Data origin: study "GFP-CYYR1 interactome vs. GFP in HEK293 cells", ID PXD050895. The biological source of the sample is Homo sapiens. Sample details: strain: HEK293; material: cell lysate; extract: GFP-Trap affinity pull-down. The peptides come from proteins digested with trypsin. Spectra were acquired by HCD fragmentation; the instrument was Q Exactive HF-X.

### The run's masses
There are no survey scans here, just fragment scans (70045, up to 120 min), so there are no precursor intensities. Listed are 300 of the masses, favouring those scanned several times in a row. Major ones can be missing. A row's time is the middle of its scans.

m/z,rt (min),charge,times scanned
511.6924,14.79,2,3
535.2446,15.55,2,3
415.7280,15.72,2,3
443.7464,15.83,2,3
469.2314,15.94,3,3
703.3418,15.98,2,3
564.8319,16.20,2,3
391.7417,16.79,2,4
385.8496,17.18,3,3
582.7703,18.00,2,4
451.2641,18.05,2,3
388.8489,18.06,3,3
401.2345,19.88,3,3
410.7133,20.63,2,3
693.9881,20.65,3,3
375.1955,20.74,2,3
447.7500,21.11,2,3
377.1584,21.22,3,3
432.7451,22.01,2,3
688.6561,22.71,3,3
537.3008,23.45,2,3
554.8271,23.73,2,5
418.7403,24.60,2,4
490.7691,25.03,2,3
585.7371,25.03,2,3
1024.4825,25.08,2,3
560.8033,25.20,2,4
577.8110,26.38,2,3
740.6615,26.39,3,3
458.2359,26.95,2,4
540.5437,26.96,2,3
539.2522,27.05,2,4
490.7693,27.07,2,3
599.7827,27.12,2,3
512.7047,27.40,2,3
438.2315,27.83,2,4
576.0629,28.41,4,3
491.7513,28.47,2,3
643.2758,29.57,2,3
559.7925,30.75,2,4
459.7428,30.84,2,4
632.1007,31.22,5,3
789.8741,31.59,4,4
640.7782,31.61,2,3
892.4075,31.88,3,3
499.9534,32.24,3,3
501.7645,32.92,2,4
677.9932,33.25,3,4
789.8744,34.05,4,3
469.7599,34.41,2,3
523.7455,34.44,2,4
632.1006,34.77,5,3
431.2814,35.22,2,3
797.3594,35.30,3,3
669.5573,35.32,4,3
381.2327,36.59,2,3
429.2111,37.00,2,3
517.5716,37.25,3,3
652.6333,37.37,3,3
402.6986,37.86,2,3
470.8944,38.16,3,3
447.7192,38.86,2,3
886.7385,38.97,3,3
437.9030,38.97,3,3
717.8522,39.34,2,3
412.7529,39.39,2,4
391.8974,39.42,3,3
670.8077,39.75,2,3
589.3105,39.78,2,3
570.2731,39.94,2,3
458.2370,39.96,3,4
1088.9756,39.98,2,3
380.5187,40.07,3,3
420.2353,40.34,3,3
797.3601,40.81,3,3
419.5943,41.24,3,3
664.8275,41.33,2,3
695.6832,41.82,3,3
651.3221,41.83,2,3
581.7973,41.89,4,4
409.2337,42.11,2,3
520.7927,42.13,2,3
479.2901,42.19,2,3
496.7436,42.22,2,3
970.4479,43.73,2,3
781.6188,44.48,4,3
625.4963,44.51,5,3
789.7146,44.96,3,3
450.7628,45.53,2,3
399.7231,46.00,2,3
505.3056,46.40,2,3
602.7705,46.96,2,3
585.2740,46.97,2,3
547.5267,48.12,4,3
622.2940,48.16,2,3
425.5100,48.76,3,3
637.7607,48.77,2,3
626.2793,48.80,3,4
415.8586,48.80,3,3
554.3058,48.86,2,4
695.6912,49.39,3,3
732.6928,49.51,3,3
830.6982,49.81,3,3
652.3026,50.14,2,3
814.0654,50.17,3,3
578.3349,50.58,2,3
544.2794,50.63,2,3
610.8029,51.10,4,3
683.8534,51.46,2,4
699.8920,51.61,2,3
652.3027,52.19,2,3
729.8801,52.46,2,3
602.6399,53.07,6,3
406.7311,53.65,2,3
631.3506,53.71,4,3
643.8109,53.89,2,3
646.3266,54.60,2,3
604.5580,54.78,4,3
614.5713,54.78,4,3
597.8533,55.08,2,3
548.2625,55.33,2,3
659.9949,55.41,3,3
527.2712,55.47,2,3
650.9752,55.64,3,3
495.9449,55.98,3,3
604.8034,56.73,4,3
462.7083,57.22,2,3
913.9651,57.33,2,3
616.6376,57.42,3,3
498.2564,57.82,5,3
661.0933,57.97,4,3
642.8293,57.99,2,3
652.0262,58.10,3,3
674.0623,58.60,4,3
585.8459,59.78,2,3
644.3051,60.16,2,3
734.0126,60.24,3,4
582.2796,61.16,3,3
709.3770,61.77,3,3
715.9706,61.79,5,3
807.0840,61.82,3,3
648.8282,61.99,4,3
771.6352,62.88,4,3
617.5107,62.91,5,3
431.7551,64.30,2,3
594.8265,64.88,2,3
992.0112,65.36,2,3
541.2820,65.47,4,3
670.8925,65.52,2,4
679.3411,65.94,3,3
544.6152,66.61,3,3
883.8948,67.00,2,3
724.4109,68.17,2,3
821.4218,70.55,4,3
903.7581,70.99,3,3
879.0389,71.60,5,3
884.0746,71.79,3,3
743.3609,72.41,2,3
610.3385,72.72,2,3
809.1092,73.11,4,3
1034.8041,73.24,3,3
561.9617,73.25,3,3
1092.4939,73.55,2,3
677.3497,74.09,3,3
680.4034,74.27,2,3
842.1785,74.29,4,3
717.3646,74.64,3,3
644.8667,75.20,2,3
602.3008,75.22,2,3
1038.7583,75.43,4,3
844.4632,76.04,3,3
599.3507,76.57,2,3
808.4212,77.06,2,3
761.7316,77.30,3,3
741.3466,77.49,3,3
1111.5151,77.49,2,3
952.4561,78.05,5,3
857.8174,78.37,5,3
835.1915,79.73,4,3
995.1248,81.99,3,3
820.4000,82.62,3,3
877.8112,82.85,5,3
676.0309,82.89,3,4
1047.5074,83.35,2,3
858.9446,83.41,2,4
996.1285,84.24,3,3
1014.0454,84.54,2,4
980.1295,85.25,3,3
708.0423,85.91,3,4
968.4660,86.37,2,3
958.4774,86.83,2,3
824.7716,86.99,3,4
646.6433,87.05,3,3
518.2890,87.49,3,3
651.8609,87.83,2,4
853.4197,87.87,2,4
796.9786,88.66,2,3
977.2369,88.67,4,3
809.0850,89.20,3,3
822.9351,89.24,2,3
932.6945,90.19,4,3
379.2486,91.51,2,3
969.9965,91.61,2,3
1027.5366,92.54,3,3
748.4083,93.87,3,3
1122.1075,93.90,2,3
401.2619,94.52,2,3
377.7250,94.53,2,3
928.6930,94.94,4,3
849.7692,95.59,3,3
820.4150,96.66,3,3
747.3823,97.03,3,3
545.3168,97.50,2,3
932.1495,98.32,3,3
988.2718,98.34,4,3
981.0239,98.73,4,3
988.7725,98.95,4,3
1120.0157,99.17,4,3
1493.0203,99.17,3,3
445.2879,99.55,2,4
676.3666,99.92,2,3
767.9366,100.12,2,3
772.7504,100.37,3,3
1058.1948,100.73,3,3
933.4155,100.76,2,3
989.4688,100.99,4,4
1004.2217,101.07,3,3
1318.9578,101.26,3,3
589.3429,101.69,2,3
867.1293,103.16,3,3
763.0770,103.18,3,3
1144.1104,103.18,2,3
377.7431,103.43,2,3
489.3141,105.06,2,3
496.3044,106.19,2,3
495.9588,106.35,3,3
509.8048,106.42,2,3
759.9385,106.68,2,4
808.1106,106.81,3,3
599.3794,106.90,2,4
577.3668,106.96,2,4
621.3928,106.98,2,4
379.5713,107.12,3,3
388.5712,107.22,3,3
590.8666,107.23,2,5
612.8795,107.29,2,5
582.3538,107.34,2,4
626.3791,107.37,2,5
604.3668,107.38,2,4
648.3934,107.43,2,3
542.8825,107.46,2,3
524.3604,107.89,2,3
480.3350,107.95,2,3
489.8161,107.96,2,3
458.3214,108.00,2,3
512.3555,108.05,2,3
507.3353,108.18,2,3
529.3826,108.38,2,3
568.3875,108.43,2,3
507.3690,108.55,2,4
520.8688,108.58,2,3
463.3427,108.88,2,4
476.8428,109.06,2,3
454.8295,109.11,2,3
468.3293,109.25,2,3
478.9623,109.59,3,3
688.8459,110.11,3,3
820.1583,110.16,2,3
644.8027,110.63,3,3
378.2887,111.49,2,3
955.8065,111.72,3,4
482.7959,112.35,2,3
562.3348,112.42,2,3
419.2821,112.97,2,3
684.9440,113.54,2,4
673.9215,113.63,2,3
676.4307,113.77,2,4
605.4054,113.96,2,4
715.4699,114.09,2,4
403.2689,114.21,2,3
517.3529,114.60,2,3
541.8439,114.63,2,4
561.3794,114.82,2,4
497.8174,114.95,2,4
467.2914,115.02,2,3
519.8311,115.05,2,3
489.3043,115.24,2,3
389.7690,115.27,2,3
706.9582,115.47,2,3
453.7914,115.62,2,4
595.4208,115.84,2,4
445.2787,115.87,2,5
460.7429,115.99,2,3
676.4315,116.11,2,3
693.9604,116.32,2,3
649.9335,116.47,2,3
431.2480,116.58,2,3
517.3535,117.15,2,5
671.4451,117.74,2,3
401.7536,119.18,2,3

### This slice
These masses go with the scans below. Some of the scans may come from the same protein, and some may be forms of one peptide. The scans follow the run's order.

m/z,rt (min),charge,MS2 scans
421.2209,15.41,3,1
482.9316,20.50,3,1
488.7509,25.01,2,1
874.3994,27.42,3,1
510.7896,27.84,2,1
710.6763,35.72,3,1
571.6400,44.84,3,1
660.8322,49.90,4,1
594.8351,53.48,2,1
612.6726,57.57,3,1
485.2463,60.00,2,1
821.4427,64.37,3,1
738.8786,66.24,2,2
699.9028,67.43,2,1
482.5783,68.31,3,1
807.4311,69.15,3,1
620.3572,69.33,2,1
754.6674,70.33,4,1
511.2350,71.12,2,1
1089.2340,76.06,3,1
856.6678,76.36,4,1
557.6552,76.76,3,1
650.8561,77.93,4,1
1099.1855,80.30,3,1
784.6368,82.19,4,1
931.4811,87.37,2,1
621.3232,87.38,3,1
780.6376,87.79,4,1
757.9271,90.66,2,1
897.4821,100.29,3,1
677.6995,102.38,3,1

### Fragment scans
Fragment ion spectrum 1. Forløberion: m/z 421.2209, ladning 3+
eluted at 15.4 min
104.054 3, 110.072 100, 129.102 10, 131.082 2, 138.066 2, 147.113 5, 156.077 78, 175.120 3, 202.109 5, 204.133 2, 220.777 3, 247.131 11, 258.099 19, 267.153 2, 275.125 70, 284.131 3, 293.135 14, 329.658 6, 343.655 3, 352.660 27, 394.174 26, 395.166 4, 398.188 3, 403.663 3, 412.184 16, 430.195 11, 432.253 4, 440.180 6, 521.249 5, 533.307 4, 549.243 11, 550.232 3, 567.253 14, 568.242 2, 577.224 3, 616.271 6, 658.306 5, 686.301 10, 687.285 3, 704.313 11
Hits:
  QRESDITKER - fairly high
From: T-complex protein 1 subunit alpha (TCP1, P17987)
Labelled peaks: 616.271 -> b5, 432.253 -> y3, 533.307 -> y4, 175.120 -> y1, 267.153 -> y4^2+

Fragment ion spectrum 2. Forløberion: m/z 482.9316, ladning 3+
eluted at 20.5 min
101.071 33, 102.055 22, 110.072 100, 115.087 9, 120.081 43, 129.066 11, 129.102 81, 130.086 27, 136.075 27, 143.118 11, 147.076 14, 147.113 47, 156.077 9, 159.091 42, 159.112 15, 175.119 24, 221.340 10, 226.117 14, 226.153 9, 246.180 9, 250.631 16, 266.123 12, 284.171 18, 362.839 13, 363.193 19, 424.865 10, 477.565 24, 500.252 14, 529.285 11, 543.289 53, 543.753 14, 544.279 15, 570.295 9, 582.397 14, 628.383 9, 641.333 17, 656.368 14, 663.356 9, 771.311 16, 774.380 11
Hits:
  TREVGIQEIHHK - fairly high
From: Elongator complex protein 3 (ELP3, Q9H9T3)
Labelled peaks: 110.072 -> immonium H, 129.102 -> y1-H2O, 543.289 -> b5, 147.113 -> y1, 101.071 -> immonium Q, 130.086 -> y1-NH3, 102.055 -> immonium E, 284.171 -> y2, 656.368 -> b6, 774.380 -> y6-NH3, 663.356 -> y5

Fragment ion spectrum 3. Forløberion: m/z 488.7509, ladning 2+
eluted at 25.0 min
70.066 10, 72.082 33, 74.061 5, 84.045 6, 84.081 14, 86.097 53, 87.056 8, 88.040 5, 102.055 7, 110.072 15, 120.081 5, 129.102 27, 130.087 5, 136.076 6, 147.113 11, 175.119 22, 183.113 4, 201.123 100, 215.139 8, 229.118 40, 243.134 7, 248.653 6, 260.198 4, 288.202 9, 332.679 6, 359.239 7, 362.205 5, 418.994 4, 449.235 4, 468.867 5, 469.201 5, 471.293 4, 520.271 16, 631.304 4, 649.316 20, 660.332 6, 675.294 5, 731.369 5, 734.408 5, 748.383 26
Hits:
  DIVEASSQK - high
From: Cap-specific mRNA (nucleoside-2'-O-)-methyltransferase 1 (CMTR1, Q8N1G2)
Labelled peaks: 201.123 -> a2, 86.097 -> immonium L/I, 229.118 -> b2, 72.082 -> immonium V, 129.102 -> y1-H2O, 748.383 -> y7, 649.316 -> y6, 520.271 -> y5, 84.081 -> immonium K-NH3, 147.113 -> y1, 102.055 -> immonium E, 84.045 -> immonium E-H2O, 130.087 -> y1-NH3, 88.040 -> a1, 362.205 -> y3, 449.235 -> y4, 631.304 -> y6-H2O

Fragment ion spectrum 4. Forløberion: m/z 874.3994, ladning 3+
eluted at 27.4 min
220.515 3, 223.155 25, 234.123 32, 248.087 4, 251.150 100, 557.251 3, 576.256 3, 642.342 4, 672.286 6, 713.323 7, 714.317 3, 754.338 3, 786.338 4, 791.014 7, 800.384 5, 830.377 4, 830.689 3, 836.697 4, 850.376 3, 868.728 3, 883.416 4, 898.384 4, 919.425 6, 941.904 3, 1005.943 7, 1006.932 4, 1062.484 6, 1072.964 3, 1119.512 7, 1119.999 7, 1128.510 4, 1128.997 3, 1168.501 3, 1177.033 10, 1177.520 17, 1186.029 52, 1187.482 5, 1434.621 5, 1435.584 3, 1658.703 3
Hits:
  LHPESKDDKHGSYEDAVHSGALND - fairly high
From: T-complex protein 1 subunit alpha (TCP1, P17987)
Labelled peaks: 251.150 -> b2, 1186.029 -> y22^2+, 223.155 -> a2, 1177.520 -> y22-NH3^2+, 1177.033 -> y22-H2O^2+, 713.323 -> y7, 791.014 -> y22^3+, 672.286 -> int PESKDD, 1434.621 -> y14, 248.087 -> y2, 786.338 -> y15^2+, 1128.510 -> y21-H2O^2+, 883.416 -> y9, 1072.964 -> y20^2+, 1128.997 -> y21-NH3^2+, 576.256 -> y6, 850.376 -> y16^2+, 868.728 -> precursor-NH3^3+

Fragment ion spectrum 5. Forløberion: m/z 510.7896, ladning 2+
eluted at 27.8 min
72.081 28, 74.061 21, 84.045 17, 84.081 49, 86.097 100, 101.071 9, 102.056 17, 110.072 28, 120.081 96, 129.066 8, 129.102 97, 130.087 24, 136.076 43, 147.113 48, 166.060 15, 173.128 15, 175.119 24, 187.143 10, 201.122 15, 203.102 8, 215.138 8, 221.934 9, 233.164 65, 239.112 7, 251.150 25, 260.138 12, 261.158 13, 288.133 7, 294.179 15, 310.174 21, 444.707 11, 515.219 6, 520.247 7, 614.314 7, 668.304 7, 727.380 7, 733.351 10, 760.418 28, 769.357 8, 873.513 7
Hits:
  FLEENKIK - fairly high
From: Arfaptin-2 (ARFIP2, P53365)
Labelled peaks: 86.097 -> immonium L/I, 129.102 -> y1-H2O, 120.081 -> immonium F, 233.164 -> a2, 84.081 -> immonium K-NH3, 147.113 -> y1, 760.418 -> y6, 130.087 -> y1-NH3, 84.045 -> immonium E-H2O, 102.056 -> immonium E, 261.158 -> b2, 873.513 -> y7

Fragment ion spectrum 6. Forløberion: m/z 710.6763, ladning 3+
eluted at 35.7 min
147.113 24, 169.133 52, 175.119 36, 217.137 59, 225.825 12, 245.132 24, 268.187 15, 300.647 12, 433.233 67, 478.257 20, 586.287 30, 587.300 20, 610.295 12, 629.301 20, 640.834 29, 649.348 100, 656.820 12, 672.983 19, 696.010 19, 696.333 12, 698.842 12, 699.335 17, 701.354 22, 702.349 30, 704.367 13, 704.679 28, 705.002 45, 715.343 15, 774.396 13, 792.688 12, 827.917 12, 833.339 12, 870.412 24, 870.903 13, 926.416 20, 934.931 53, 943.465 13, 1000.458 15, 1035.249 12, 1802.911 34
Hits:
  LMENTEDWRPRPGTGQSR - fairly high
From: PDZ and LIM domain protein 7 (PDLIM7, Q9NR12)
Labelled peaks: 649.348 -> y11^2+, 217.137 -> a2, 934.931 -> b16^2+, 705.002 -> precursor-NH3^3+, 175.119 -> y1, 586.287 -> y15^3+, 702.349 -> y7, 640.834 -> y11-NH3^2+, 704.679 -> precursor-H2O^3+, 870.412 -> y15-NH3^2+, 245.132 -> b2, 478.257 -> y9^2+, 587.300 -> y6-H2O, 629.301 -> y16^3+, 926.416 -> b16-NH3^2+, 672.983 -> y17^3+, 1000.458 -> y17-NH3^2+, 943.465 -> y16^2+, 870.903 -> b15^2+, 833.339 -> b7

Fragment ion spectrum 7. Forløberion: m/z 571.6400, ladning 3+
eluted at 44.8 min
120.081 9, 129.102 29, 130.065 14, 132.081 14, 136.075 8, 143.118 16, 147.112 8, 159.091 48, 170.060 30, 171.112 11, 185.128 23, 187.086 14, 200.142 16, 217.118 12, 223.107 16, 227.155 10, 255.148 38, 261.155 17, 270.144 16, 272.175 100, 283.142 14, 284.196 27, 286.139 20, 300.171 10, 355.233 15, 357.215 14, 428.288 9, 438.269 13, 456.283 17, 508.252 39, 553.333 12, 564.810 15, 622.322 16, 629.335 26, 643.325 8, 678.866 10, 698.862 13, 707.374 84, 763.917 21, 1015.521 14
Hits:
  WIGLDLSNGKPRDNK - high
From: T-complex protein 1 subunit alpha (TCP1, P17987)
Labelled peaks: 272.175 -> a2, 707.374 -> y13^2+, 159.091 -> immonium W, 129.102 -> y1-H2O, 284.196 -> int IGL, 629.335 -> y5, 763.917 -> y14^2+, 286.139 -> int GLD, 261.155 -> y2, 143.118 -> int IG-CO, 622.322 -> y11^2+, 564.810 -> y10^2+, 1015.521 -> y9, 698.862 -> y13-NH3^2+, 171.112 -> int IG, 300.171 -> b2, 678.866 -> y12^2+, 147.112 -> y1

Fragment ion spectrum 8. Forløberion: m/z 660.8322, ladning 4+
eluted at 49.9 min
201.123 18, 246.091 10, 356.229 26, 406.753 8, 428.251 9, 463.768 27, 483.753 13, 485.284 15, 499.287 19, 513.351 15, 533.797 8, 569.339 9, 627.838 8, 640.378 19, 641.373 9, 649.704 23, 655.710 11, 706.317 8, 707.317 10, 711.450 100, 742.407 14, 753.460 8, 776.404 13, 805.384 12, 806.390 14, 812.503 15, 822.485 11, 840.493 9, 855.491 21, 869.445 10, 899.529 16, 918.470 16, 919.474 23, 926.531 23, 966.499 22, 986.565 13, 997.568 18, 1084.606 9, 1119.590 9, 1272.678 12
Hits:
  RVAELALSLSSTSDDEPPSSVSHGAK - low
From: Cap-specific mRNA (nucleoside-2'-O-)-methyltransferase 1 (CMTR1, Q8N1G2), if the peptide is right
Labelled peaks: 966.499 -> y10, 640.378 -> b6, 201.123 -> y2-NH3, 483.753 -> y10^2+, 822.485 -> b8-H2O, 869.445 -> y9, 840.493 -> b8, 569.339 -> b5, 753.460 -> b7
Likely co-fragmented peptide: ELRIETIAASSTPTPIRK (3+, m/z 661.71): 513.351 -> y4, 711.450 -> y6, 742.407 -> b6, 812.503 -> y7, 855.491 -> b7, 899.529 -> y8, 926.531 -> b8, 986.565 -> y9, 997.568 -> b9, 1272.678 -> b12

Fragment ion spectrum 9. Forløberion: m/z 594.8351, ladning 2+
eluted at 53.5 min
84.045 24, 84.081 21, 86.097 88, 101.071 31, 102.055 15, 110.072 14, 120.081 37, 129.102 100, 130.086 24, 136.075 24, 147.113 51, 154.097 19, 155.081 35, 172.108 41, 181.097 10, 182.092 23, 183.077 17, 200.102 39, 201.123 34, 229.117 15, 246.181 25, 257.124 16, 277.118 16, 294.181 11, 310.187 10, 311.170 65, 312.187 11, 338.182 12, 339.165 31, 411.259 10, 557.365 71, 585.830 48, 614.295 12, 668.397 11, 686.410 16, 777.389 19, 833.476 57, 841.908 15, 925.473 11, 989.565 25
Hits:
  QAGVFEPTIVK - high
From: T-complex protein 1 subunit alpha (TCP1, P17987)
Labelled peaks: 129.102 -> y1-H2O, 86.097 -> immonium L/I, 557.365 -> y5, 833.476 -> y7, 147.113 -> y1, 585.830 -> precursor-H2O^2+, 172.108 -> a2, 200.102 -> b2, 120.081 -> immonium F, 339.165 -> b4-NH3, 101.071 -> a1, 989.565 -> y9, 246.181 -> y2, 130.086 -> y1-NH3, 84.045 -> immonium E-H2O, 182.092 -> b2-H2O, 84.081 -> immonium K-NH3, 183.077 -> b2-NH3, 257.124 -> b3, 277.118 -> int FE, 686.410 -> y6, 102.055 -> immonium E, 614.295 -> b6-H2O, 338.182 -> b4-H2O, 925.473 -> b9-H2O, 668.397 -> y6-H2O, 411.259 -> int PTIV

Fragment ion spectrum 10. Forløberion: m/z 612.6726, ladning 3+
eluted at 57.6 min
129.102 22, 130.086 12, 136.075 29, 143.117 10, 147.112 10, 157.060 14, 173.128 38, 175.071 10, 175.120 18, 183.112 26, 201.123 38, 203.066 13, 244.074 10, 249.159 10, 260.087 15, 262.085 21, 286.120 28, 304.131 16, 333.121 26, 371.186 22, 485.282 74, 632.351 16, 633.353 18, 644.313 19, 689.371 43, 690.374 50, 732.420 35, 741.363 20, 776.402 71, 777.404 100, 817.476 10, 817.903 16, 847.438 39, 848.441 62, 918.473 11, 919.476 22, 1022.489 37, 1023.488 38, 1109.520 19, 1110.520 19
Hits:
  SDGIYIINLKRTWEK - fairly high
From: Small ribosomal subunit protein uS2 (RPSA, P08865) (or a close relative)
Labelled peaks: 732.420 -> y11^2+, 136.075 -> immonium Y, 129.102 -> y1-H2O, 260.087 -> b3, 203.066 -> b2, 130.086 -> y1-NH3, 817.476 -> y13^2+, 175.071 -> a2, 147.112 -> y1

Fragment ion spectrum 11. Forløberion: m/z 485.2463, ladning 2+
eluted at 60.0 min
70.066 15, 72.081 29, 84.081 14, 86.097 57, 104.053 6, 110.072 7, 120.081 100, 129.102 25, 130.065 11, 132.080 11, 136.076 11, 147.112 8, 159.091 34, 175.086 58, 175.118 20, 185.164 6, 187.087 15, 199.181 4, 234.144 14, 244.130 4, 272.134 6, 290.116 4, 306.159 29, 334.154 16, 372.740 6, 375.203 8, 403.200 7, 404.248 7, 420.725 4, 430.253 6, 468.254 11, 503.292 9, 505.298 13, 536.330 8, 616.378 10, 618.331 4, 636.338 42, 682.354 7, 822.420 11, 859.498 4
Hits:
  FWMTGLSK - high
From: Folliculin (FLCN, Q8NFG4)
Labelled peaks: 120.081 -> immonium F, 86.097 -> immonium L/I, 636.338 -> y6, 159.091 -> immonium W, 306.159 -> a2, 129.102 -> y1-H2O, 334.154 -> b2, 234.144 -> y2, 84.081 -> immonium K-NH3, 505.298 -> y5, 822.420 -> y7, 147.112 -> y1, 403.200 -> y7-NH3^2+, 404.248 -> y4, 104.053 -> immonium M, 618.331 -> y6-H2O, 290.116 -> int MTG

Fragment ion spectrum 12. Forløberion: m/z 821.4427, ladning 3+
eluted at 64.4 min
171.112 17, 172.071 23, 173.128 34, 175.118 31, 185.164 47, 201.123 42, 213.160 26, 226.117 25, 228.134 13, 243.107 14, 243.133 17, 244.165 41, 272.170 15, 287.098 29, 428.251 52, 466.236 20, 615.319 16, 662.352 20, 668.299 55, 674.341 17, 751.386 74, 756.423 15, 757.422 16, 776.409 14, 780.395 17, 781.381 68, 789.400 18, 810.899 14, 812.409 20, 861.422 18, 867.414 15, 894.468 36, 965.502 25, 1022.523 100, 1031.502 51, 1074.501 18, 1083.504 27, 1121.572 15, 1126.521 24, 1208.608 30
Hits:
  LVKEKEEVEGISVGAILSDYQR - fairly high
From: Diphthine--ammonia ligase (DPH6, Q7L8W6)
Labelled peaks: 1022.523 -> y9, 781.381 -> y6, 668.299 -> y5, 185.164 -> a2, 201.123 -> int IS, 894.468 -> y7, 173.128 -> int IS-CO, 175.118 -> y1, 1208.608 -> y11, 213.160 -> b2, 965.502 -> y8, 466.236 -> y3, 662.352 -> b12-H2O^2+, 171.112 -> int GI, 776.409 -> b15-NH3^2+, 228.134 -> int VGA

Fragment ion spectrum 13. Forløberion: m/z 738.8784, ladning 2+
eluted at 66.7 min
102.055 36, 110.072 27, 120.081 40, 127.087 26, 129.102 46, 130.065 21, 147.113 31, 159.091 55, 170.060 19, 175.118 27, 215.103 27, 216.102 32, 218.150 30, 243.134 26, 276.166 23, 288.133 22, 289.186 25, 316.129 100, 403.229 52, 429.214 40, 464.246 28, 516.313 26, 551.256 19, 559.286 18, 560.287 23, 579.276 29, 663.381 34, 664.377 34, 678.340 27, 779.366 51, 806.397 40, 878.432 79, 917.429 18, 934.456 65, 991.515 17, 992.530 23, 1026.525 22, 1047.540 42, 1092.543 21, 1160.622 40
Hits:
  WELLQQVDTSTR at M+1 - fairly high
From: Keratin, type II cytoskeletal 1 (KRT1, P04264) (or a close relative), a common contaminant
Labelled peaks: 316.129 -> b2, 934.456 -> y8, 159.091 -> immonium W, 1047.540 -> y9, 806.397 -> y7, 429.214 -> b3, 1160.622 -> y10, 102.055 -> immonium E, 579.276 -> y5, 464.246 -> y4, 678.340 -> y6, 215.103 -> int VD, 175.118 -> y1, 243.134 -> int EL, 276.166 -> y2, 288.133 -> a2, 917.429 -> y8-NH3
Likely co-fragmented peptide: LGEHNIDVLEGNEQFINAAK (3+, m/z 737.71): 147.113 -> y1, 218.150 -> y2, 289.186 -> y3, 403.229 -> y4, 516.313 -> y5, 551.256 -> b5, 663.381 -> y6, 779.366 -> b7, 878.432 -> b8, 991.515 -> b9

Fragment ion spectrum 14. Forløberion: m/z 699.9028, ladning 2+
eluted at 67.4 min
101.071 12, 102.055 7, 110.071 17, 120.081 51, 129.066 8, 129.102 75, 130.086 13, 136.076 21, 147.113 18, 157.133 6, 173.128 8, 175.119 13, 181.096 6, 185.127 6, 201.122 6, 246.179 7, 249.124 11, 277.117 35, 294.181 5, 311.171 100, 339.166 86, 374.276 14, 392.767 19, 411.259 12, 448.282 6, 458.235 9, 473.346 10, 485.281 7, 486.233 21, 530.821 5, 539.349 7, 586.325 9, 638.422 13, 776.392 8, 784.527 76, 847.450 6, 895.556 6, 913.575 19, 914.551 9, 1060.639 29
Hits:
  [-17.0265]-QAGVFEPTIVKVK - high
From: T-complex protein 1 subunit alpha (TCP1, P17987)
Labelled peaks: 311.171 -> a4, 339.166 -> b4, 784.527 -> y7, 129.102 -> y1-H2O, 120.081 -> immonium F, 277.117 -> int FE, 1060.639 -> y9, 486.233 -> b5, 392.767 -> y7^2+, 913.575 -> y8, 147.113 -> y1, 374.276 -> y3, 638.422 -> int PTIVKV, 130.086 -> y1-NH3, 101.071 -> immonium Q, 411.259 -> int PTIV, 249.124 -> int FE-CO, 473.346 -> y4, 458.235 -> a5, 129.066 -> int AG, 246.179 -> y2, 102.055 -> immonium E, 448.282 -> y8-H2O^2+, 895.556 -> y8-H2O, 530.821 -> y9^2+

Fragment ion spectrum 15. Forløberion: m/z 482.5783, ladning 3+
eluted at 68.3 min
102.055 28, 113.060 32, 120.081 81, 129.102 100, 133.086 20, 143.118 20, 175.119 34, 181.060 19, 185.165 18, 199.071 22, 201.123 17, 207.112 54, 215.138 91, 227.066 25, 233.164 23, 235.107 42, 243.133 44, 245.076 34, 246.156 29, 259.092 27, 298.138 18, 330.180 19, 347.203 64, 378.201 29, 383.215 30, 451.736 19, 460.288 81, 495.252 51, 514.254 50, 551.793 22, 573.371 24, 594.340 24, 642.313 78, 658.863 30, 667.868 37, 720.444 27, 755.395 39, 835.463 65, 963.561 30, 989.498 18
Hits:
  EDVLSFIQMHRA - high
From: Cap-specific mRNA (nucleoside-2'-O-)-methyltransferase 1 (CMTR1, Q8N1G2)
Labelled peaks: 120.081 -> immonium F, 642.313 -> y5, 495.252 -> y8^2+, 514.254 -> y4, 755.395 -> y6, 245.076 -> b2, 383.215 -> y3, 246.156 -> y2, 378.201 -> y6^2+, 102.055 -> a1, 227.066 -> b2-H2O, 551.793 -> y9^2+, 451.736 -> y7^2+, 989.498 -> y8
Likely co-fragmented peptide: IEEIKDFLLTAR (3+, m/z 483.28): 175.119 -> y1, 243.133 -> b2, 347.203 -> y3, 460.288 -> y4, 573.371 -> y5, 720.444 -> y6, 835.463 -> y7, 963.561 -> y8

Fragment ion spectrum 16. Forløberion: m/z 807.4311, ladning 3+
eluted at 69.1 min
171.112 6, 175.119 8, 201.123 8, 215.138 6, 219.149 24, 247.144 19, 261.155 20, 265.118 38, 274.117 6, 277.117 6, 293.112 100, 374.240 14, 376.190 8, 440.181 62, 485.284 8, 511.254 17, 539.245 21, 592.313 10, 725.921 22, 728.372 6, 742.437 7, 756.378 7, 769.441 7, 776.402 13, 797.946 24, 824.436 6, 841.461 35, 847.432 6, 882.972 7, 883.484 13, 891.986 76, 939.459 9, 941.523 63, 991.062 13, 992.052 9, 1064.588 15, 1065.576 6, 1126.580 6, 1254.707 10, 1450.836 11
Hits:
  YEFVVTSGSPVAADRVGPTILNK - high
From: Folliculin (FLCN, Q8NFG4)
Labelled peaks: 293.112 -> b2, 891.986 -> y18^2+, 941.523 -> y19^2+, 440.181 -> b3, 265.118 -> a2, 841.461 -> y17^2+, 219.149 -> int FV-CO, 797.946 -> y16^2+, 725.921 -> y14^2+, 539.245 -> b4, 261.155 -> y2, 247.144 -> int FV, 511.254 -> a4, 1064.588 -> y21^2+, 374.240 -> y3, 991.062 -> y20^2+, 1450.836 -> y14, 1254.707 -> y12, 201.123 -> int VT, 769.441 -> y15^2+, 882.972 -> y18-H2O^2+, 742.437 -> y7, 171.112 -> int VA, 277.117 -> int EF, 215.138 -> int TI

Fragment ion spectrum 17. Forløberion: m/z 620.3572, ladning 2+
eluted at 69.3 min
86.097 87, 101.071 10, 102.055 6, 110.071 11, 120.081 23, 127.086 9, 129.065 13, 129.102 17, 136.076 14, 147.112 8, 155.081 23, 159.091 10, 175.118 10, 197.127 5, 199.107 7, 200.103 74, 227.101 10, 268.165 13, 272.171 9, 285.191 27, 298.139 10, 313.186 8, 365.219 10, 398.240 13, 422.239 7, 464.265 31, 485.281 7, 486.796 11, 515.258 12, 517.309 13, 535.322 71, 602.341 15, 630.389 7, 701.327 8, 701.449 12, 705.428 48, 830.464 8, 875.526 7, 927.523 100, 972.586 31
Hits:
  AGALPEAIAALSR - high
From: Tubulin epsilon and delta complex protein 1 (TEDC1, Q86SX3)
Labelled peaks: 927.523 -> y9, 86.097 -> immonium L/I, 200.103 -> b3, 464.265 -> y9^2+, 285.191 -> a4, 129.065 -> b2, 517.309 -> y5, 227.101 -> int PE, 175.118 -> y1, 298.139 -> int PEA, 101.071 -> a2, 830.464 -> y8, 313.186 -> b4, 630.389 -> y6, 199.107 -> int PE-CO, 102.055 -> immonium E
Likely co-fragmented peptide: LGPPGLPPLPGPK (2+, m/z 620.38): 147.112 -> y1, 268.165 -> b3, 365.219 -> b4, 398.240 -> y4, 422.239 -> b5, 535.322 -> b6, 705.428 -> y7, 875.526 -> y9, 972.586 -> y10

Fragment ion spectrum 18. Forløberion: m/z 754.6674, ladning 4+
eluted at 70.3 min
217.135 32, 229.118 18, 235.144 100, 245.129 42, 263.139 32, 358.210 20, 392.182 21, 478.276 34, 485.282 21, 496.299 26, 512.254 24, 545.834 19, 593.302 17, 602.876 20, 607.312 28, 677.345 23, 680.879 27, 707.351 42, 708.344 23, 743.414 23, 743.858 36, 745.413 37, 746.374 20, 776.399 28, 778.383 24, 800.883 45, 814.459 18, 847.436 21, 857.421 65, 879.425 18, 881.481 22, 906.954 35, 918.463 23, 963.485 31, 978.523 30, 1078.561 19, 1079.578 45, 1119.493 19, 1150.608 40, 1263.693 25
Hits:
  KISAIHILDVLVLNGTDVREQHFNQR - fairly high
From: Cap-specific mRNA (nucleoside-2'-O-)-methyltransferase 1 (CMTR1, Q8N1G2)
Labelled peaks: 857.421 -> y14^2+, 800.883 -> y13^2+, 743.858 -> y12^2+, 906.954 -> y15^2+, 607.312 -> y9^2+, 496.299 -> b9^2+, 545.834 -> b10^2+
Likely co-fragmented peptide: YVEVFKSNNVEMDWVLKHTGPNSPDTANDGFVR (5+, m/z 753.96): 263.139 -> b2, 392.182 -> b3, 478.276 -> y4, 593.302 -> y5, 778.383 -> y7, 879.425 -> y8

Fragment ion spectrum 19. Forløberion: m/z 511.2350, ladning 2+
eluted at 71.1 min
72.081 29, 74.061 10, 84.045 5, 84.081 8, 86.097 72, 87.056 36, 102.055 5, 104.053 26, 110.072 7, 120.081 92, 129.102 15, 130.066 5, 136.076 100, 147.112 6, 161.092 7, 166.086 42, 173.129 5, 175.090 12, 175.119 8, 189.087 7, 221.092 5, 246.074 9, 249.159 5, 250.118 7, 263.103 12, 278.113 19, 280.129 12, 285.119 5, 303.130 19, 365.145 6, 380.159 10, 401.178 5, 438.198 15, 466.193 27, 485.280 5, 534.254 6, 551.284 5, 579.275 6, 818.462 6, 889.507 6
Hits:
  TSNYIYNF - high
From: Diphthine--ammonia ligase (DPH6, Q7L8W6)
Labelled peaks: 136.076 -> immonium Y, 120.081 -> immonium F, 86.097 -> immonium L/I, 166.086 -> y1, 87.056 -> immonium N, 466.193 -> b4, 303.130 -> b3, 278.113 -> int NY, 438.198 -> a4, 263.103 -> y2-NH3, 280.129 -> y2, 74.061 -> a1, 250.118 -> int NY-CO, 161.092 -> a2, 189.087 -> b2, 579.275 -> b5, 365.145 -> int SNY, 551.284 -> a5, 285.119 -> b3-H2O

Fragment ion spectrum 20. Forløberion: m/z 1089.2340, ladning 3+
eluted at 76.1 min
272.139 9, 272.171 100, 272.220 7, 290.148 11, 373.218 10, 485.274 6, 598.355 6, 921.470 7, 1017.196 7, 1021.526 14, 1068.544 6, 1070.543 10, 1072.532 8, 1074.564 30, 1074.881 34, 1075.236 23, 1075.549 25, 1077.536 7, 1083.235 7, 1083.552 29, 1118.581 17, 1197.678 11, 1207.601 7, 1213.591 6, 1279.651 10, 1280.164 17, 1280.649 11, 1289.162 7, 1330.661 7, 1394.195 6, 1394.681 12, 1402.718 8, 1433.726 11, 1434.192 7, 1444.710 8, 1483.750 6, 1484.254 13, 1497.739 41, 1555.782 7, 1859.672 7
Hits:
  FAAATGATPIAGRFTPGTFTNQIQAAFREPR - low
From: Small ribosomal subunit protein uS2 (RPSA, P08865), if the peptide is right
Labelled peaks: 272.171 -> y2, 1497.739 -> b29^2+, 1083.552 -> precursor-NH3^3+, 1280.164 -> y23-NH3^2+ 13C, 1433.726 -> b15, 290.148 -> b3, 1279.651 -> y23-NH3^2+, 1070.543 -> y9-NH3, 272.139 -> b3-H2O, 1444.710 -> y27-NH3^2+, 1402.718 -> y26^2+, 1083.235 -> precursor-H2O^3+, 1394.195 -> y26-NH3^2+

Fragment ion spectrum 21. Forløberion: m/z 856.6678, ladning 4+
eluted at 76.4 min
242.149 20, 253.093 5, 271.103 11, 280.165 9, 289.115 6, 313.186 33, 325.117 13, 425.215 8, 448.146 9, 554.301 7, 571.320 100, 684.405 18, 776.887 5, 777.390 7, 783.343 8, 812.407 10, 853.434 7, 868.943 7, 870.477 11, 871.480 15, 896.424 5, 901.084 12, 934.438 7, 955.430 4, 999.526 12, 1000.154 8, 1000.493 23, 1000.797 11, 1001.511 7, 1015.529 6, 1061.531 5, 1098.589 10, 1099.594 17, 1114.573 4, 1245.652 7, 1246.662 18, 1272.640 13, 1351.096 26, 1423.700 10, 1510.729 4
Hits: unidentified

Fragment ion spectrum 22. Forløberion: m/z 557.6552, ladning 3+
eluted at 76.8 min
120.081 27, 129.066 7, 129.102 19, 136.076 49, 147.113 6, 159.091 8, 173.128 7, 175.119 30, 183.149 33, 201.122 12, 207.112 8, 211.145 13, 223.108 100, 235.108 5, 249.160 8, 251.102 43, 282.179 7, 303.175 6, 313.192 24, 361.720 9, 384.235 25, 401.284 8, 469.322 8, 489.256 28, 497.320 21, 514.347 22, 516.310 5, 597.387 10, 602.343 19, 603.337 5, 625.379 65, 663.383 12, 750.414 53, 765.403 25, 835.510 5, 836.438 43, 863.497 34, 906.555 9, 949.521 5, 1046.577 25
Hits:
  RLNLQPLAYLWQR - high
From: Diphthine--ammonia ligase (DPH6, Q7L8W6)
Labelled peaks: 625.379 -> b5, 136.076 -> immonium Y, 836.438 -> y6, 183.149 -> int PL-CO, 175.119 -> y1, 489.256 -> y3, 1046.577 -> y8, 384.235 -> b3, 765.403 -> y5, 313.192 -> b5^2+, 497.320 -> b4, 602.343 -> y4, 211.145 -> int PL, 597.387 -> a5, 906.555 -> b8, 361.720 -> b6^2+, 469.322 -> a4, 249.160 -> b4^2+, 207.112 -> int AY-CO, 159.091 -> immonium W, 282.179 -> int PLA, 303.175 -> y2, 949.521 -> y7, 235.108 -> int AY, 835.510 -> b7

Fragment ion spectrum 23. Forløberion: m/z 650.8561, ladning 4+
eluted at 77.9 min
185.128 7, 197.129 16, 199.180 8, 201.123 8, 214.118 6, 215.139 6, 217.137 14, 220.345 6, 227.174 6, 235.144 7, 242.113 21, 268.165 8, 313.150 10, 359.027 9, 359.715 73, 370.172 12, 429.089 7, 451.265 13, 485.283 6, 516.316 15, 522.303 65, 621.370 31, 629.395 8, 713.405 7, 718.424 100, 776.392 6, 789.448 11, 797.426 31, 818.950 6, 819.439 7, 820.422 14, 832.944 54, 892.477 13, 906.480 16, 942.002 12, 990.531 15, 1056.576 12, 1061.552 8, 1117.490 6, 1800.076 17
Hits:
  KIIVDSSEVVIHSADAFAPVAYLR - fairly high
From: Diphthine--ammonia ligase (DPH6, Q7L8W6)
Labelled peaks: 718.424 -> y6, 359.715 -> y6^2+, 522.303 -> y4, 832.944 -> b16^2+, 621.370 -> y5, 797.426 -> b15^2+, 197.129 -> int PV, 906.480 -> b17^2+, 990.531 -> b19^2+, 451.265 -> y3, 942.002 -> b18^2+, 199.180 -> int II-CO, 268.165 -> int APV, 227.174 -> int II

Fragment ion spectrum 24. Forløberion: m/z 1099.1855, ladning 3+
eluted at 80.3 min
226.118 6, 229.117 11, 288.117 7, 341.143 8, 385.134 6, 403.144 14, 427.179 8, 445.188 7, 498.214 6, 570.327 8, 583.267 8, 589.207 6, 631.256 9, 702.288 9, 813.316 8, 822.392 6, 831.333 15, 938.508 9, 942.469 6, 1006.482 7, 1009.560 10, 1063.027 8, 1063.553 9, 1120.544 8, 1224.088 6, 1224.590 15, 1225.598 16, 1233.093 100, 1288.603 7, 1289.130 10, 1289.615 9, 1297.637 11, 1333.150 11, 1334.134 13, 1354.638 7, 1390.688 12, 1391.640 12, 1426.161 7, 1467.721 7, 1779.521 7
Hits:
  LDSEADAEPQDLESTNLLESEAPRDYFLK - high
From: E3 ubiquitin-protein ligase TRIM47 (TRIM47, Q96LD4)
Labelled peaks: 1233.093 -> y21^2+, 1225.598 -> y10, 831.333 -> b8, 1224.590 -> y21-NH3^2+, 403.144 -> int DSEA, 1390.688 -> y24^2+, 1297.637 -> y22^2+, 229.117 -> b2, 1333.150 -> y23^2+, 1289.130 -> y22-NH3^2+, 1009.560 -> y8, 938.508 -> y7, 631.256 -> b6, 702.288 -> b7, 583.267 -> int PQDLE, 1063.027 -> y18^2+, 1120.544 -> y19^2+, 813.316 -> b8-H2O, 427.179 -> b4-H2O, 341.143 -> int PQD, 570.327 -> y4, 1467.721 -> y12, 288.117 -> int SEA, 1006.482 -> y17^2+, 1354.638 -> y11, 1288.603 -> y22-H2O^2+, 1426.161 -> y25^2+, 445.188 -> b4, 1224.088 -> y21-H2O^2+, 498.214 -> b5-H2O, 226.118 -> int PQ

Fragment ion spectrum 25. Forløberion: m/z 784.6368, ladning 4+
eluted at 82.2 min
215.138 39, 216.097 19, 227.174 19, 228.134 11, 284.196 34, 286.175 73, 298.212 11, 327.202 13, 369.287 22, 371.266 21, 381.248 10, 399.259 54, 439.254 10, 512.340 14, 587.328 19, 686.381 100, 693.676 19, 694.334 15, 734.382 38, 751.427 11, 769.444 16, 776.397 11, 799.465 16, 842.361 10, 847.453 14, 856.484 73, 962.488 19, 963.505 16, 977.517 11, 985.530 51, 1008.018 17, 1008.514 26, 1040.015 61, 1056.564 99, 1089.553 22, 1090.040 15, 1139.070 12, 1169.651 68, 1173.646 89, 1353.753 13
Hits:
  NTDSDVNLVVPLEVIKGDHEFTDYM[+15.9949]IR - low
From: Cap-specific mRNA (nucleoside-2'-O-)-methyltransferase 1 (CMTR1, Q8N1G2), if the peptide is right
Labelled peaks: 1040.015 -> y17^2+, 1008.514 -> y17-CH4SO^2+ 13C, 1089.553 -> y18^2+, 693.676 -> y17^3+, 216.097 -> b2, 1008.018 -> y17-CH4SO^2+, 1139.070 -> y19^2+, 842.361 -> b8-NH3
Likely co-fragmented peptide: TIAIIAEGIPEALTR (2+, m/z 784.46): 215.138 -> b2, 286.175 -> b3, 399.259 -> b4, 512.340 -> b5, 686.381 -> y6, 769.444 -> b8, 799.465 -> y7, 856.484 -> y8, 985.530 -> y9, 1056.564 -> y10, 1169.651 -> y11

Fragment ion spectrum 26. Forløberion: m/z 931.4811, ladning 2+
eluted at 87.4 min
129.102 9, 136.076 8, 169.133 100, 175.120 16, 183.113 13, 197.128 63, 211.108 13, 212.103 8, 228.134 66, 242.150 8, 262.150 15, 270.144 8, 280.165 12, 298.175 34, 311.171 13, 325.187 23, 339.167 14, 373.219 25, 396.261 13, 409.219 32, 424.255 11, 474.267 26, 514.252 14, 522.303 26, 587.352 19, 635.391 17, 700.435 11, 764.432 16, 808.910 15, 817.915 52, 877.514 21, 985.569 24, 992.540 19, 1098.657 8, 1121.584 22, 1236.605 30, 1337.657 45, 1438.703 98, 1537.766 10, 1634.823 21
Hits:
  LNPVTTDEDLEIIFSR - high
From: Peptidyl-prolyl cis-trans isomerase-like 4 (PPIL4, Q8WUA2)
Labelled peaks: 169.133 -> int PV-CO, 1438.703 -> y12, 228.134 -> b2, 197.128 -> int PV, 817.915 -> y14^2+, 1337.657 -> y11, 298.175 -> int PVT, 409.219 -> y3, 1236.605 -> y10, 522.303 -> y4, 325.187 -> b3, 1121.584 -> y9, 1634.823 -> y14, 877.514 -> y7, 992.540 -> y8, 635.391 -> y5, 764.432 -> y6, 175.120 -> y1, 808.910 -> y14-H2O^2+, 262.150 -> y2, 514.252 -> int PVTTD, 311.171 -> int NPV, 211.108 -> b2-NH3, 396.261 -> a4, 280.165 -> int PVT-H2O, 424.255 -> b4, 1537.766 -> y13, 212.103 -> int NP
Likely co-fragmented peptide: SSLQYSSPAPDGCGDQTLGDLLLTPTR (3+, m/z 931.45): 373.219 -> y3, 474.267 -> y4, 587.352 -> y5, 700.435 -> y6, 985.569 -> y9, 1098.657 -> y10

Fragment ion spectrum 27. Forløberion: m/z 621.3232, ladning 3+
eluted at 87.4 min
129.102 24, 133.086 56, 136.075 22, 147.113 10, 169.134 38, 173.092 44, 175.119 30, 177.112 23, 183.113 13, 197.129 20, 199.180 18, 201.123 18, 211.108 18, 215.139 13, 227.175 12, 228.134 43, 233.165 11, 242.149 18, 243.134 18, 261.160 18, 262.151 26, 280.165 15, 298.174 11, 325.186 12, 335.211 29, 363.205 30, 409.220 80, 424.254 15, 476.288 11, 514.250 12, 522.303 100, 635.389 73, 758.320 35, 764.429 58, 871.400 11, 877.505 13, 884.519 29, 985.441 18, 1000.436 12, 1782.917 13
Same neutral mass as scan 26, in a different charge state and at about the same time. The peaks in common include scan 26's b4, y1, y2, y3, y4, y5, y6 and y7.
Hits:
  LNPVTTDEDLEIIFSR - high
From: Peptidyl-prolyl cis-trans isomerase-like 4 (PPIL4, Q8WUA2)
Labelled peaks: 522.303 -> y4, 409.220 -> y3, 635.389 -> y5, 764.429 -> y6, 228.134 -> b2, 169.134 -> int PV-CO, 175.119 -> y1, 262.151 -> y2, 197.129 -> int PV, 243.134 -> int LE, 211.108 -> b2-NH3, 201.123 -> int VT, 261.160 -> int IF, 985.441 -> b9, 199.180 -> int II-CO, 280.165 -> int PVT-H2O, 424.254 -> b4, 215.139 -> int LE-CO, 183.113 -> int VT-H2O, 877.505 -> y7, 514.250 -> int PVTTD, 325.186 -> b3, 227.175 -> int II, 233.165 -> int IF-CO, 298.174 -> int PVT

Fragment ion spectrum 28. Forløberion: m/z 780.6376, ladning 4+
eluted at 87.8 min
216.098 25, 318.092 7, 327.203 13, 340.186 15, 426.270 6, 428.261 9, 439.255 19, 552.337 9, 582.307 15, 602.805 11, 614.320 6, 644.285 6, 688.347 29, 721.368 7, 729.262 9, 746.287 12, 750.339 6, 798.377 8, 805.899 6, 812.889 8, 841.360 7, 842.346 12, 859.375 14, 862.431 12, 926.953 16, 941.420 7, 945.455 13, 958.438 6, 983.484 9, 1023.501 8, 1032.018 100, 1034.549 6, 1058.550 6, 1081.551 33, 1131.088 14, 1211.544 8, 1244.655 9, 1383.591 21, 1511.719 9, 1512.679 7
Hits:
  NTDSDVNLVVPLEVIKGDHEFTDYMIR - high
From: Cap-specific mRNA (nucleoside-2'-O-)-methyltransferase 1 (CMTR1, Q8N1G2)
Labelled peaks: 1032.018 -> y17^2+, 1081.551 -> y18^2+, 688.347 -> y17^3+, 216.098 -> b2, 1383.591 -> y11, 439.255 -> int VPLE, 926.953 -> y15^2+, 582.307 -> y4, 340.186 -> int PLE, 859.375 -> b8, 1131.088 -> y19^2+, 327.203 -> int VNL, 945.455 -> y7, 842.346 -> b8-NH3, 746.287 -> b7, 862.431 -> y14^2+, 1511.719 -> y12, 729.262 -> b7-NH3, 983.484 -> y16^2+, 552.337 -> int PLEVI, 1244.655 -> y21^2+, 1023.501 -> y17-NH3^2+, 798.377 -> y6, 1211.544 -> y9, 812.889 -> y13^2+, 941.420 -> b9-NH3, 721.368 -> y18^3+, 318.092 -> int DSD, 841.360 -> b8-H2O, 426.270 -> int VNLV, 958.438 -> b9

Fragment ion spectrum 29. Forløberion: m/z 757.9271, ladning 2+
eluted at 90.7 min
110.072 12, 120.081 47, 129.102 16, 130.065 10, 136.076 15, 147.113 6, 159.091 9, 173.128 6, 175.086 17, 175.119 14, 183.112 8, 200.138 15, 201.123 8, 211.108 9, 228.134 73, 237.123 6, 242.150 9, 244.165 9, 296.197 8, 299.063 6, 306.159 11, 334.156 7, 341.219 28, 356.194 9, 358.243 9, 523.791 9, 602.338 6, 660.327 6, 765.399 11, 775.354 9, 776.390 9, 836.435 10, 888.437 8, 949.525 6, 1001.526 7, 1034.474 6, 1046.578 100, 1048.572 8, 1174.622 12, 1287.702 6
Compared with scan 22, this peptide measures about 156.10 Da lighter. The peaks in common include that scan's y1, y4, y5, y6, y7 and y8. Shifted by that mass: scan 22's b3 to 228.134 (b2 here), b4 to 341.219 (b3 here).
Hits:
  LNLQPLAYLWQR - high
From: Diphthine--ammonia ligase (DPH6, Q7L8W6)
Labelled peaks: 1046.578 -> y8, 228.134 -> b2, 341.219 -> b3, 136.076 -> immonium Y, 200.138 -> a2, 175.119 -> y1, 1174.622 -> y9, 765.399 -> y5, 836.435 -> y6, 159.091 -> immonium W, 242.150 -> int LQ, 523.791 -> y8^2+, 211.108 -> b2-NH3, 356.194 -> int NLQ, 1287.702 -> y10, 602.338 -> y4, 949.525 -> y7

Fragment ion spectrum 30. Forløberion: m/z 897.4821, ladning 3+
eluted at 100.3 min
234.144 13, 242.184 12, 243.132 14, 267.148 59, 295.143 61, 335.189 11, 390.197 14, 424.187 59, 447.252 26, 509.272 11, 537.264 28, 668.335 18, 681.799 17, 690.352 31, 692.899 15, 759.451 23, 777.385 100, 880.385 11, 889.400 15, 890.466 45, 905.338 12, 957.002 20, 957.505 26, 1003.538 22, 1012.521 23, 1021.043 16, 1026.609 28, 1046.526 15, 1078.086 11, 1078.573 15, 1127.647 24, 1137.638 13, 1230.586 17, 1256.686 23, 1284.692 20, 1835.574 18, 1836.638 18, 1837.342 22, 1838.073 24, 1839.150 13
Hits:
  FFELIQGTEIDIFSYKPTLLTSK - fairly high
From: Cap-specific mRNA (nucleoside-2'-O-)-methyltransferase 1 (CMTR1, Q8N1G2)
Labelled peaks: 295.143 -> b2, 424.187 -> b3, 267.148 -> a2, 537.264 -> b4, 957.505 -> b16-H2O^2+, 1012.521 -> y18-NH3^2+, 759.451 -> y7, 957.002 -> y17^2+, 1284.692 -> y11, 1021.043 -> y18^2+, 390.197 -> int FEL, 1137.638 -> y10, 234.144 -> y2, 509.272 -> a4, 335.189 -> y3

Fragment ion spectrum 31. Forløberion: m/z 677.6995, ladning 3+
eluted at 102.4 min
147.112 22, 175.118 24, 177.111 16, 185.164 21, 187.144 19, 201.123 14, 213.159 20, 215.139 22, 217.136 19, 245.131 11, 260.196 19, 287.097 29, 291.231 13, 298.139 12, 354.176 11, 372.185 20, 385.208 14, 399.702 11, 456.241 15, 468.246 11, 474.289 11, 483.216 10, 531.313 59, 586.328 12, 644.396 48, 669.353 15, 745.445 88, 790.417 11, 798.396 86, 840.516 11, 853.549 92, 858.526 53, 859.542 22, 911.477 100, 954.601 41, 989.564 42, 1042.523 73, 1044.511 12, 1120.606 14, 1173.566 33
Hits:
  KGDLSPAELMMLTIGDVIK - high
From: Elongator complex protein 3 (ELP3, Q9H9T3)
Labelled peaks: 911.477 -> b9, 745.445 -> y7, 798.396 -> b8, 1042.523 -> b10, 531.313 -> y5, 858.526 -> y8, 644.396 -> y6, 989.564 -> y9, 1173.566 -> b11, 215.139 -> int LT, 147.112 -> y1, 185.164 -> int VI-CO, 213.159 -> int VI, 217.136 -> int LM-CO, 260.196 -> y2, 187.144 -> int LT-CO, 669.353 -> b7, 456.241 -> b9^2+, 201.123 -> int LS, 385.208 -> int IGDV, 1120.606 -> y10, 298.139 -> int PAE, 474.289 -> y4, 245.131 -> int LM, 840.516 -> y8-H2O, 399.702 -> b8^2+

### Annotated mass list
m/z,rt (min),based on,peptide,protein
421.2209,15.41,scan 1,QRESDITKER,TCP1
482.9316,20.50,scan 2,TREVGIQEIHHK,ELP3
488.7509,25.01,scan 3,DIVEASSQK,CMTR1
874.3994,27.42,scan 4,LHPESKDDKHGSYEDAVHSGALND,TCP1
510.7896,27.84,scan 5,FLEENKIK,ARFIP2
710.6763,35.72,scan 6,LMENTEDWRPRPGTGQSR,PDLIM7
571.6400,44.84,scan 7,WIGLDLSNGKPRDNK,TCP1
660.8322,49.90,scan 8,RVAELALSLSSTSDDEPPSSVSHGAK (uncertain),"CMTR1, if the peptide is right"
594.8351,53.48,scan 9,QAGVFEPTIVK,TCP1
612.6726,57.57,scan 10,SDGIYIINLKRTWEK,RPSA (or a close relative)
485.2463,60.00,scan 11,FWMTGLSK,FLCN
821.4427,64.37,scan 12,LVKEKEEVEGISVGAILSDYQR,DPH6
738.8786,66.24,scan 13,WELLQQVDTSTR at M+1,"KRT1 (or a close relative), a contaminant"
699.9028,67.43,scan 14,[-17.0265]-QAGVFEPTIVKVK,TCP1
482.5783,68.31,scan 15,EDVLSFIQMHRA,CMTR1
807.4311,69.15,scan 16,YEFVVTSGSPVAADRVGPTILNK,FLCN
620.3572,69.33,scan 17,AGALPEAIAALSR,TEDC1
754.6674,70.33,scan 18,KISAIHILDVLVLNGTDVREQHFNQR,CMTR1
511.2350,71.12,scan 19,TSNYIYNF,DPH6
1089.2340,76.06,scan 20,FAAATGATPIAGRFTPGTFTNQIQAAFREPR (uncertain),"RPSA, if the peptide is right"
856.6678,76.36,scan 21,no label,-
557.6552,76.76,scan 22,RLNLQPLAYLWQR,DPH6
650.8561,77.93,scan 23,KIIVDSSEVVIHSADAFAPVAYLR,DPH6
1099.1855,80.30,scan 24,LDSEADAEPQDLESTNLLESEAPRDYFLK,TRIM47
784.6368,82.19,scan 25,NTDSDVNLVVPLEVIKGDHEFTDYM[+15.9949]IR (uncertain),"CMTR1, if the peptide is right"
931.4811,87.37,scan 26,LNPVTTDEDLEIIFSR,PPIL4
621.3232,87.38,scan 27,LNPVTTDEDLEIIFSR,PPIL4
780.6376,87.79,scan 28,NTDSDVNLVVPLEVIKGDHEFTDYMIR,CMTR1
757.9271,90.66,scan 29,LNLQPLAYLWQR,DPH6
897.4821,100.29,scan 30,FFELIQGTEIDIFSYKPTLLTSK,CMTR1
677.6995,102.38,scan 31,KGDLSPAELMMLTIGDVIK,ELP3

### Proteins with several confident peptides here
- Scans 1, 4, 7, 9 and 14: 5 peptides of T-complex protein 1 subunit alpha (TCP1, P17987). These scans cover residues 265-274, 485-512 and 533-556 of its 556 residues.
- Scans 2 and 31: 2 peptides of Elongator complex protein 3 (ELP3, Q9H9T3). These scans cover residues 6-24 and 403-414 of its 547 residues.
- Scans 3, 15, 18, 28 and 30: 5 peptides of Cap-specific mRNA (nucleoside-2'-O-)-methyltransferase 1 (CMTR1, Q8N1G2). These scans cover residues 115-123, 472-498, 558-580, 654-679 and 824-835 of its 835 residues. Scans 8 and 25 may belong here too.
- Scans 11 and 16: 2 peptides of Folliculin (FLCN, Q8NFG4). These scans cover residues 463-485 and 552-559 of its 579 residues.
- Scans 12, 19, 22, 23 and 29: 5 peptides of Diphthine--ammonia ligase (DPH6, Q7L8W6). These scans cover residues 102-123, 132-144, 218-241 and 260-267 of its 267 residues.